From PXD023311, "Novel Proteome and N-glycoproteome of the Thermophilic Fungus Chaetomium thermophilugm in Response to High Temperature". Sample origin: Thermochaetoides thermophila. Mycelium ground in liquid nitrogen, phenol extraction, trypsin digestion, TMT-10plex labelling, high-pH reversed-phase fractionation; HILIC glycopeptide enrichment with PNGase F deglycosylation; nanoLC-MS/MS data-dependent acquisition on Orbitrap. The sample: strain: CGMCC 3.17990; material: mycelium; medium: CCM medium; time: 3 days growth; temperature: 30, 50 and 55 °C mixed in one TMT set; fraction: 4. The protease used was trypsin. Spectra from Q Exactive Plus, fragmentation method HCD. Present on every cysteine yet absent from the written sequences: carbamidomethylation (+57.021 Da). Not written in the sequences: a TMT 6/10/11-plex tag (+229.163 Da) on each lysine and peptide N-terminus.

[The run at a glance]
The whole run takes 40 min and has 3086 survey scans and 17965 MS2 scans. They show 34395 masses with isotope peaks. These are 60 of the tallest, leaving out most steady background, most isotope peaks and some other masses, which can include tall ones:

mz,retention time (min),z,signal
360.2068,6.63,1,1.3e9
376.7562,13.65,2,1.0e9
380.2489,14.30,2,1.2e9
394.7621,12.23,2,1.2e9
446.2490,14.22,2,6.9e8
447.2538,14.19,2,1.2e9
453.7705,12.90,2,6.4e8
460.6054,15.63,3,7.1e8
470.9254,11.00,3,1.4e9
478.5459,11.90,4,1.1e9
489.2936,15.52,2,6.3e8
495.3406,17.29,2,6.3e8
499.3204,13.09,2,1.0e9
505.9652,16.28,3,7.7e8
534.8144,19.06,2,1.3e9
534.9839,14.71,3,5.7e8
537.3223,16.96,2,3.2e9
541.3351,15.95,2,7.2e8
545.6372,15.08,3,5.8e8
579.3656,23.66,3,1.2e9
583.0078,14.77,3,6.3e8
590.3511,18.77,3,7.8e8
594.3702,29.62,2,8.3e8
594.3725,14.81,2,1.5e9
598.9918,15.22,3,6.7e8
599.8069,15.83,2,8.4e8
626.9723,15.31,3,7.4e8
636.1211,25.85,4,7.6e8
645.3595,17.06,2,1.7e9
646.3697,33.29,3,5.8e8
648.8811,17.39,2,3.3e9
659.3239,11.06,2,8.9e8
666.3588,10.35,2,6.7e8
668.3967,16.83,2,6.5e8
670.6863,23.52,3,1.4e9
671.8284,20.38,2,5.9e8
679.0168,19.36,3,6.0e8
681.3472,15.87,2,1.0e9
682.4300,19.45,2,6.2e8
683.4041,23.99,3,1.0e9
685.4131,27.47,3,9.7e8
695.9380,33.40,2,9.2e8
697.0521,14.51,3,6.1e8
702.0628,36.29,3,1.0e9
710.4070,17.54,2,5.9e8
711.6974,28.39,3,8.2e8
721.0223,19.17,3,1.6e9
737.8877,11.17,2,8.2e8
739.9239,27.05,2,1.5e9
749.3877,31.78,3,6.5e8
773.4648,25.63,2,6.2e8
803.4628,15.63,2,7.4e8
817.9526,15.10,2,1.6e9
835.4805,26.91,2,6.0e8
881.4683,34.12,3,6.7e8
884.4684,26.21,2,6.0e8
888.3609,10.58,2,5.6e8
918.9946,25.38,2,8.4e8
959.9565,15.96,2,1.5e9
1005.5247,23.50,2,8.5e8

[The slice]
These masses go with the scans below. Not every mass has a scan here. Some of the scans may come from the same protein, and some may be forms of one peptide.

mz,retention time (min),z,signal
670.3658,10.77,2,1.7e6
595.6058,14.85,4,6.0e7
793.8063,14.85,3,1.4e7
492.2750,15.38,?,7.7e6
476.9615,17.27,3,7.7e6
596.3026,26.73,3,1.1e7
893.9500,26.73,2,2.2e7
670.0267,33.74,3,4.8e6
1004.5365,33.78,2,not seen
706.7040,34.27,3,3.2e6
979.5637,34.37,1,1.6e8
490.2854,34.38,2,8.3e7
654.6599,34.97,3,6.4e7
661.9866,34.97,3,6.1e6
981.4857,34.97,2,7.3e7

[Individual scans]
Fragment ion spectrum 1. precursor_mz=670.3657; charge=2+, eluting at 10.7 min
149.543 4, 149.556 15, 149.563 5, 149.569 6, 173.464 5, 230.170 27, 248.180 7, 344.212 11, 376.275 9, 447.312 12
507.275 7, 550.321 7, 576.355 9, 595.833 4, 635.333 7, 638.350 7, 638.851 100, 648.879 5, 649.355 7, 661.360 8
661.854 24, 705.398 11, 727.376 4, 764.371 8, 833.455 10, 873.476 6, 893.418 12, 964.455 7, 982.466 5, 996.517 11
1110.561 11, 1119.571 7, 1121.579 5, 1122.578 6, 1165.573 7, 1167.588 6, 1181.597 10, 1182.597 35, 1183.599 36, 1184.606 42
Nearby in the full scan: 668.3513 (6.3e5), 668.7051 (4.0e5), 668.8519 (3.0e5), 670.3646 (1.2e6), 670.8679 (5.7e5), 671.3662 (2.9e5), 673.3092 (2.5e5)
Annotation: 230.170 cleaved tag, 344.212 b1, 376.275 y1, 447.312 y2, 507.275 b2, 576.355 y3, 635.333 b3, 661.360 p-H2O^2, 661.854 p-NH3^2, 705.398 y4, 764.371 b4, 833.455 y5, 893.418 b5, 964.455 b6, 996.517 y6
Best match: NYQEEAK
Confidence in the match: 0.99
From: Putative universal stress protein (CTHT_0026910, G0S6U5, Chaetomium thermophilum)

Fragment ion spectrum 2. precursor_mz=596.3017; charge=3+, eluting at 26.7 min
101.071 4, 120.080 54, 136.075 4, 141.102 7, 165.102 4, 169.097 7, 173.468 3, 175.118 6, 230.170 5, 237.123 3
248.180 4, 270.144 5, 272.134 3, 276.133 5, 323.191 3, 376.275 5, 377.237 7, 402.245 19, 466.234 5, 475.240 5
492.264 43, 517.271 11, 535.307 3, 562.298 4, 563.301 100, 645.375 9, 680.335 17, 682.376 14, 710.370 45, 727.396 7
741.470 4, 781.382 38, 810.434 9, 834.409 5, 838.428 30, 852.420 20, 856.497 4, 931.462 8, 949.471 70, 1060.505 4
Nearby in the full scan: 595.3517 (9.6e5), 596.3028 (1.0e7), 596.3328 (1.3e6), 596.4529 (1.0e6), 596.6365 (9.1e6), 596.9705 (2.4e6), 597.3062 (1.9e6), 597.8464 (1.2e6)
Annotation: 101.071 imm Q, 120.080 imm F, 136.075 imm Y, 141.102 internal-PA-CO, 169.097 internal-PA, 175.118 y1, 230.170 cleaved tag, 270.144 internal-PAT, 272.134 y2-NH3, 276.133 internal-FQ, 377.237 b1, 402.245 y3, 466.234 y8-H2O^2, 475.240 y8^2, 492.264 b2, 517.271 y4, 535.307 a3, 563.301 b3, 680.335 y5, 682.376 a4, 710.370 b4, 781.382 y6, 810.434 a5, 834.409 y7-H2O, 838.428 b5, 852.420 y7, 931.462 y8-H2O, 949.471 y8, 1060.505 y9-NH3
Best match: FN[Deamidated]AFQPATYDLNR
Confidence in the match: 0.99
From: ATP synthase subunit d, mitochondrial (CTHT_0014470, G0S1Q8, Chaetomium thermophilum)

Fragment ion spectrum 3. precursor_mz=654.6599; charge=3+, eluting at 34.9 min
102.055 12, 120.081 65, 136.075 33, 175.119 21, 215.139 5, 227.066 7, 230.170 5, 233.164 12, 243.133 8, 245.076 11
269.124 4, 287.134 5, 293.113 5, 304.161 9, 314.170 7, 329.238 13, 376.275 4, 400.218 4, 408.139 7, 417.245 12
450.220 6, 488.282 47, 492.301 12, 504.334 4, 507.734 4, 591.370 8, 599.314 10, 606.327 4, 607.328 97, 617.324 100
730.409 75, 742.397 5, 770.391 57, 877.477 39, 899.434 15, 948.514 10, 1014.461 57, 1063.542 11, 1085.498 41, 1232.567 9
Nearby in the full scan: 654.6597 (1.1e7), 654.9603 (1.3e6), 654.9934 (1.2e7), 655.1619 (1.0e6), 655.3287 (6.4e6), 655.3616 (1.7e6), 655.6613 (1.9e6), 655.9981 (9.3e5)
Annotation: 102.055 imm E, 120.081 imm F, 136.075 imm Y, 175.119 y1, 215.139 internal-IE-CO, 227.066 internal-ED-H2O, 230.170 cleaved tag, 243.133 internal-IE, 245.076 internal-ED, 287.134 y2-NH3, 293.113 internal-YE, 304.161 y2, 314.170 internal-IEA, 329.238 b1, 400.218 y3-NH3, 408.139 internal-DYE, 417.245 y3, 488.282 y4, 492.301 b2, 599.314 y5-H2O, 607.328 b3, 617.324 y5, 730.409 y6, 742.397 a4, 770.391 b4, 877.477 y7, 899.434 b5, 948.514 y8, 1014.461 b6, 1063.542 y9, 1085.498 b7, 1232.567 b8
Best match: VYDYEDAFIEALER
Confidence in the match: 0.99
From: dihydroxy-acid dehydratase (CTHT_0068400, G0SH22, Chaetomium thermophilum)

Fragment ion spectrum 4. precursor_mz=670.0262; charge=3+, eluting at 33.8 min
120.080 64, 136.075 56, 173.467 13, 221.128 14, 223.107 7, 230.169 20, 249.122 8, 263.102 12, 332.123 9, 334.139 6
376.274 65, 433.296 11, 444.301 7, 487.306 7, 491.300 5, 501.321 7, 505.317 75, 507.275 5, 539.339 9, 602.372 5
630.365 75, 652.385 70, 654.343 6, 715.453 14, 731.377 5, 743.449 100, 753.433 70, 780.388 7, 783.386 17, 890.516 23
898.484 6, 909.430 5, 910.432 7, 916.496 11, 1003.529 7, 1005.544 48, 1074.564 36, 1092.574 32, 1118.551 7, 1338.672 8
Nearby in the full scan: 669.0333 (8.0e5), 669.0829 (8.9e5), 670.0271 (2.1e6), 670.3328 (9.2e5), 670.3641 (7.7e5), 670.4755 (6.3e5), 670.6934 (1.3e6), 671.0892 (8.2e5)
Annotation: 120.080 imm F, 136.075 imm Y, 221.128 internal-TF-CO, 230.169 cleaved tag, 249.122 internal-TF, 263.102 internal-FD, 376.274 y1, 444.301 b2, 487.306 y2-H2O, 501.321 b3, 505.317 y2, 602.372 a4, 630.365 b4, 652.385 y3, 715.453 a5, 743.449 b5, 753.433 y4, 890.516 b6, 898.484 y5-H2O, 916.496 y5, 1003.529 y6, 1005.544 b7, 1074.564 b8-H2O, 1092.574 b8, 1118.551 y7, 1338.672 b10-H2O
Best match: TLGELFDSYTFEK
Confidence in the match: 0.99
From: Gpi-anchor transamidase-like protein (CTHT_0035330, G0S6R5, Chaetomium thermophilum)

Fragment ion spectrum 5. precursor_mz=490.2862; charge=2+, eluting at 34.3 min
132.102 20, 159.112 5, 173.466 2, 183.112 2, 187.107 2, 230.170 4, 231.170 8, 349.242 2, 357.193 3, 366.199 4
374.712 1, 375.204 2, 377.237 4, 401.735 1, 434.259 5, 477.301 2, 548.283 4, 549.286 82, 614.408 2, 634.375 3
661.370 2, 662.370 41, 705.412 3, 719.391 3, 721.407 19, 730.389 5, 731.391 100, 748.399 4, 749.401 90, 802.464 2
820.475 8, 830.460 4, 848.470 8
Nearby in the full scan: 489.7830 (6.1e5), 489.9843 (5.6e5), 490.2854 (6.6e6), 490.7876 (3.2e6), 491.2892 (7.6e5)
Annotation: 132.102 y1, 159.112 internal-SV-CO, 187.107 internal-SV, 230.170 cleaved tag, 231.170 y2, 349.242 a1, 377.237 b1, 434.259 b2, 549.286 b3, 634.375 a4, 662.370 b4, 721.407 a5, 731.391 b5-H2O, 749.401 b5, 820.475 a6, 830.460 b6-H2O, 848.470 b6
Best match: FGDLSVL
Confidence in the match: 0.99
From: ATP synthase subunit d, mitochondrial (CTHT_0014470, G0S1Q8, Chaetomium thermophilum)

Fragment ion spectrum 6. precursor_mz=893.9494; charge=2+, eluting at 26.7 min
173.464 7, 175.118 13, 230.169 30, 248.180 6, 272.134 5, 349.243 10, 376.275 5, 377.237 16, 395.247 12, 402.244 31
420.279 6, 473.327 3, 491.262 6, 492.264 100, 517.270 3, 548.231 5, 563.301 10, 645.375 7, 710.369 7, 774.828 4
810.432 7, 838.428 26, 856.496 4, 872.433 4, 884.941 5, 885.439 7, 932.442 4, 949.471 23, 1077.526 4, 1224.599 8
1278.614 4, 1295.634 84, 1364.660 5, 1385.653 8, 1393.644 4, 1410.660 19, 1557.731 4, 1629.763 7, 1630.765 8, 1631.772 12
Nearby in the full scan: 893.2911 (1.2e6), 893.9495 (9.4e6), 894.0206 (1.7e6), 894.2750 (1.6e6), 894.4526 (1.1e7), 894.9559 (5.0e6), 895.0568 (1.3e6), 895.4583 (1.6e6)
Same neutral mass as scan 2, in a different charge state and at about the same time. The peaks in common include scan 2's b2, b3, b4, b5, y1, y3, y4 and y8.
Annotation: 175.118 y1, 230.169 cleaved tag, 272.134 y2-NH3, 349.243 a1, 377.237 b1, 402.244 y3, 492.264 b2, 517.270 y4, 548.231 internal-PATYD, 563.301 b3, 710.369 b4, 810.432 a5, 838.428 b5, 884.941 p-H2O^2, 885.439 p-NH3^2, 932.442 y8-NH3, 949.471 y8, 1077.526 y9, 1224.599 y10, 1278.614 y11-NH3, 1295.634 y11, 1385.653 b10, 1393.644 y12-NH3, 1410.660 y12
Best match: FN[Deamidated]AFQPATYDLNR
Confidence in the match: 0.99
From: ATP synthase subunit d, mitochondrial (CTHT_0014470, G0S1Q8, Chaetomium thermophilum)

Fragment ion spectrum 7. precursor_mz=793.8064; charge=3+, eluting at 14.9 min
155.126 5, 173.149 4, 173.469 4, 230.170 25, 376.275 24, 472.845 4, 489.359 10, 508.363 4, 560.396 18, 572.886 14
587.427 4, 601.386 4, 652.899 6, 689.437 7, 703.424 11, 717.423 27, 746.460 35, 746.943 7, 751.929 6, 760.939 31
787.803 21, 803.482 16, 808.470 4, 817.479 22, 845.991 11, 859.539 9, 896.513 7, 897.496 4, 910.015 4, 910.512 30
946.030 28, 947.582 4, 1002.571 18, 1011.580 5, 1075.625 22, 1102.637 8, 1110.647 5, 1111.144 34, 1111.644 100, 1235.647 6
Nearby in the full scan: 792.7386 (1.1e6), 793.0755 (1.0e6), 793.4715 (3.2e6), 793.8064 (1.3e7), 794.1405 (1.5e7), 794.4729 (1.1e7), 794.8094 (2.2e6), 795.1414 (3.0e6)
Annotation: 230.170 cleaved tag, 376.275 y1, 472.845 b2^2, 489.359 y2, 508.363 b3^2, 560.396 y3, 572.886 b4^2, 587.427 b1, 652.899 b5^2, 689.437 y4, 717.423 b6^2, 746.460 y5, 751.929 b7-H2O^2, 760.939 b7^2, 787.803 p-H2O^3, 808.470 b8-H2O^2, 817.479 b8^2, 845.991 b9^2, 859.539 y6, 910.512 b10^2, 946.030 b11^2, 1002.571 b12^2, 1075.625 y8, 1235.647 y9
Best match: KKAECESIGEAIK
Confidence in the match: 0.99
From: dihydroxy-acid dehydratase (CTHT_0068400, G0SH22, Chaetomium thermophilum)

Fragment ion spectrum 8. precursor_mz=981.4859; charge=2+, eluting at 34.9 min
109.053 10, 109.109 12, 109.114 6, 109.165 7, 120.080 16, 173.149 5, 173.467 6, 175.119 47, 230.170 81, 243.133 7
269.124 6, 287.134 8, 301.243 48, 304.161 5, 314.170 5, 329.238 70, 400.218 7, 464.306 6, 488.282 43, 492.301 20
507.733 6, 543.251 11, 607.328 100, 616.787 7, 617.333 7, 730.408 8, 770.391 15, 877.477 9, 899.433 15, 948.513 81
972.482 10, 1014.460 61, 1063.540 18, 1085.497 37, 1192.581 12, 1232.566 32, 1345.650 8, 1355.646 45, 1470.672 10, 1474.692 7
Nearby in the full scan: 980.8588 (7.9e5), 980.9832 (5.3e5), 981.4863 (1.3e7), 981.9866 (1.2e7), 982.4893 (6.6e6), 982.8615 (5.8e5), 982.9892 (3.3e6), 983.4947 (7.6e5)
Same neutral mass as scan 3, at another charge and at about the same time. Shared peaks include that scan's b8, y1, y2, y4, y6, y7, y8 and y9.
Annotation: 120.080 imm F, 175.119 y1, 230.170 cleaved tag, 243.133 internal-IE, 287.134 y2-NH3, 301.243 a1, 304.161 y2, 314.170 internal-IEA, 329.238 b1, 400.218 y3-NH3, 464.306 a2, 488.282 y4, 492.301 b2, 607.328 b3, 730.408 y6, 770.391 b4, 877.477 y7, 899.433 b5, 948.513 y8, 972.482 p-H2O^2, 1014.460 b6, 1063.540 y9, 1085.497 b7, 1192.581 y10, 1232.566 b8, 1345.650 b9, 1355.646 y11, 1470.672 y12, 1474.692 b10
Best match: VYDYEDAFIEALER
Confidence in the match: 0.99
From: dihydroxy-acid dehydratase (CTHT_0068400, G0SH22, Chaetomium thermophilum)

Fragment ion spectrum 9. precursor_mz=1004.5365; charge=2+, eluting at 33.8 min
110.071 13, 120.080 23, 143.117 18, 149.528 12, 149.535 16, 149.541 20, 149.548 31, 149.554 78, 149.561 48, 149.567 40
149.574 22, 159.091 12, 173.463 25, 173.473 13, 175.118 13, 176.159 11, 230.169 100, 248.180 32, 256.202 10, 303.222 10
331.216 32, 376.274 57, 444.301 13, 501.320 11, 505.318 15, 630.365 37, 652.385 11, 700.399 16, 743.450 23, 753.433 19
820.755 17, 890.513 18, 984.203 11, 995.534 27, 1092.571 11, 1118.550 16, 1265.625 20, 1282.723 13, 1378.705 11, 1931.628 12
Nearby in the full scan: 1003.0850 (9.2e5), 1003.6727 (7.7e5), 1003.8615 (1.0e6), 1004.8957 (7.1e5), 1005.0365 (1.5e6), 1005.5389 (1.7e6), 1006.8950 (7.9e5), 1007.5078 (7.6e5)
The same neutral mass as scan 4, in a different charge state and at about the same time. Recurring here: scan 4's b5, b6, b8, y1, y2, y3, y4 and y7.
Annotation: 120.080 imm F, 230.169 cleaved tag, 303.222 a1, 331.216 b1, 376.274 y1, 444.301 b2, 501.320 b3, 505.318 y2, 630.365 b4, 652.385 y3, 743.450 b5, 753.433 y4, 890.513 b6, 995.534 p-H2O^2, 1092.571 b8, 1118.550 y7, 1265.625 y8, 1378.705 y9
Best match: TLGELFDSYTFEK
Confidence in the match: 0.99
From: Gpi-anchor transamidase-like protein (CTHT_0035330, G0S6R5, Chaetomium thermophilum)

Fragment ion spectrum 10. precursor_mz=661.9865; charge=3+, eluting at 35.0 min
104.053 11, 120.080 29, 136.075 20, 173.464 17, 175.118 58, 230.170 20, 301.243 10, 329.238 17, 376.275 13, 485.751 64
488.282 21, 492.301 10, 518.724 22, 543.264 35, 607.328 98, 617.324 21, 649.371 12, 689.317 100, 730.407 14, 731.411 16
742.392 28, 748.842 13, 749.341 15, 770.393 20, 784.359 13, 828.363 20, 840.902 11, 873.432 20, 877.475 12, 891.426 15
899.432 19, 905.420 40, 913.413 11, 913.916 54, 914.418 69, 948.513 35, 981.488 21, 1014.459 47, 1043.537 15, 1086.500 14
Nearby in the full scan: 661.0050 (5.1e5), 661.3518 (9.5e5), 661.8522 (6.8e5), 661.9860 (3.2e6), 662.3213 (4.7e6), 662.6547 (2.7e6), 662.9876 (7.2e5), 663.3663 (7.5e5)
Compared with scan 3, this peptide measures about 21.98 Da heavier. The peaks in common include scan 3's b4, b5, y1, y4, y5, y6, y7 and y8.
Annotation: 120.080 imm F, 136.075 imm Y, 175.118 y1, 230.170 cleaved tag, 301.243 a1, 329.238 b1, 488.282 y4, 492.301 b2, 543.264 y9^2, 607.328 b3, 617.324 y5, 689.317 y11^2, 730.407 y6, 742.392 a4, 770.393 b4, 828.363 y13^2, 877.475 y7, 899.432 b5, 948.513 y8
Best match: VYDYEDAFIEALER with a sodium ion in place of a proton (+21.982 Da); the site is not settled
Confidence in the match: 0.90
From: dihydroxy-acid dehydratase (CTHT_0068400, G0SH22, Chaetomium thermophilum)

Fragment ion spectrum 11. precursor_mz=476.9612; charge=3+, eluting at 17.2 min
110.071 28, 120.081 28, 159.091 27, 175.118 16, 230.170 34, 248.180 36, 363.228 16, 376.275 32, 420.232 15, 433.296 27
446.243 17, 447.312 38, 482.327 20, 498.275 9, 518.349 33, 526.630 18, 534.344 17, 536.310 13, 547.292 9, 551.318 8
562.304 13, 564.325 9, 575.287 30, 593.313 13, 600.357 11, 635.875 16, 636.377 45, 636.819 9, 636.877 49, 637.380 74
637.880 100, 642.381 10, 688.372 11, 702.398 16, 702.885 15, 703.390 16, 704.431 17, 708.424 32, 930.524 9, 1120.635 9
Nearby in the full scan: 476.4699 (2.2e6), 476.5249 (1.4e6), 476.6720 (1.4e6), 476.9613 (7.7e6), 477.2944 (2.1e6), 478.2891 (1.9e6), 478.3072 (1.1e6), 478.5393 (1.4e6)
Annotation: 159.091 imm W, 230.170 cleaved tag, 363.228 b4^2, 376.275 y1, 447.312 y2, 482.327 b2-NH3, 518.349 y3, 704.431 y4, 708.424 b4-NH3, 930.524 y6
Best match: IRPEWAAK
Confidence in the match: 0.99
From: Protein sip5 (CTHT_0046520, G0S9N4, Chaetomium thermophilum)

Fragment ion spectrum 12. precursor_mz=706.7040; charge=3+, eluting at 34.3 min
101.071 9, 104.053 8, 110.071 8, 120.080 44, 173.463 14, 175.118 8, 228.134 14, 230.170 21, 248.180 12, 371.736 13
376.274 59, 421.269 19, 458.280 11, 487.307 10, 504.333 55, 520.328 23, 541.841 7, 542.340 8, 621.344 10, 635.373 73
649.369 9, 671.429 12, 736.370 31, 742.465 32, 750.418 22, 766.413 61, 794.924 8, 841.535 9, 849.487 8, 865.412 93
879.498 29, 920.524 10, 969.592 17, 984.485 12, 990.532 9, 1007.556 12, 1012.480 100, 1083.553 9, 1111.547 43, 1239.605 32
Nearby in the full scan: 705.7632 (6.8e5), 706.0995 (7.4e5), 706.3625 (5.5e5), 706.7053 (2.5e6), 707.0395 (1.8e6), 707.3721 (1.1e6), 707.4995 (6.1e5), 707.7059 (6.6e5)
Annotation: 101.071 imm Q, 104.053 imm M, 120.080 imm F, 228.134 internal-VQ, 230.170 cleaved tag, 376.274 y1, 458.280 b2, 487.307 y2-NH3, 504.333 y2, 621.344 b3, 635.373 y3, 736.370 b4, 766.413 y4, 865.412 b5, 879.498 y5, 984.485 a6, 990.532 y6-NH3, 1007.556 y6, 1012.480 b6, 1083.553 a7, 1111.547 b7, 1239.605 b8
Best match: IDYN[Deamidated]EFVQLMMQK
Confidence in the match: 0.99
From: Calmodulin (CTHT_0067840, G0SGW8, Chaetomium thermophilum)

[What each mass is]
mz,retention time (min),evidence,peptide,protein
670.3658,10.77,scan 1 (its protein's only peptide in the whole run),NYQEEAK,Putative universal stress protein (G0S6U5) (rests on one peptide)
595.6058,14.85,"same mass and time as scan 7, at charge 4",KKAECESIGEAIK,dihydroxy-acid dehydratase (G0SH22)
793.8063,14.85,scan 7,KKAECESIGEAIK,dihydroxy-acid dehydratase (G0SH22)
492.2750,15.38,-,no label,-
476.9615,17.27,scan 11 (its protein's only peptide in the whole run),IRPEWAAK,Protein sip5 (G0S9N4) (rests on one peptide)
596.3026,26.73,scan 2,FN[Deamidated]AFQPATYDLNR,"ATP synthase subunit d, mitochondrial (G0S1Q8)"
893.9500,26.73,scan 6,FN[Deamidated]AFQPATYDLNR,"ATP synthase subunit d, mitochondrial (G0S1Q8)"
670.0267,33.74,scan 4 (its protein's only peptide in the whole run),TLGELFDSYTFEK,Gpi-anchor transamidase-like protein (G0S6R5) (rests on one peptide)
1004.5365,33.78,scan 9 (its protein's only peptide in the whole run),TLGELFDSYTFEK,Gpi-anchor transamidase-like protein (G0S6R5) (rests on one peptide)
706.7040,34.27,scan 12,IDYN[Deamidated]EFVQLMMQK,Calmodulin (G0SGW8)
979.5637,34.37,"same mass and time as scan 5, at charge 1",FGDLSVL,"ATP synthase subunit d, mitochondrial (G0S1Q8)"
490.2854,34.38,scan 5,FGDLSVL,"ATP synthase subunit d, mitochondrial (G0S1Q8)"
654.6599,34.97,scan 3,VYDYEDAFIEALER,dihydroxy-acid dehydratase (G0SH22)
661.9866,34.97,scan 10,"VYDYEDAFIEALER and a sodium ion in place of a proton (+21.982 Da), position not fixed by the fragments",dihydroxy-acid dehydratase (G0SH22)
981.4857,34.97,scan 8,VYDYEDAFIEALER,dihydroxy-acid dehydratase (G0SH22)

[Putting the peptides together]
- Scans 2, 5 and 6: 2 peptides of ATP synthase subunit d, mitochondrial (CTHT_0014470, G0S1Q8, Chaetomium thermophilum). These scans cover residues 75-87 and 167-173 of its 173 residues.
- Scans 3, 7, 8 and 10: 2 peptides of dihydroxy-acid dehydratase (CTHT_0068400, G0SH22, Chaetomium thermophilum). These scans cover residues 268-280 and 449-462 of its 605 residues.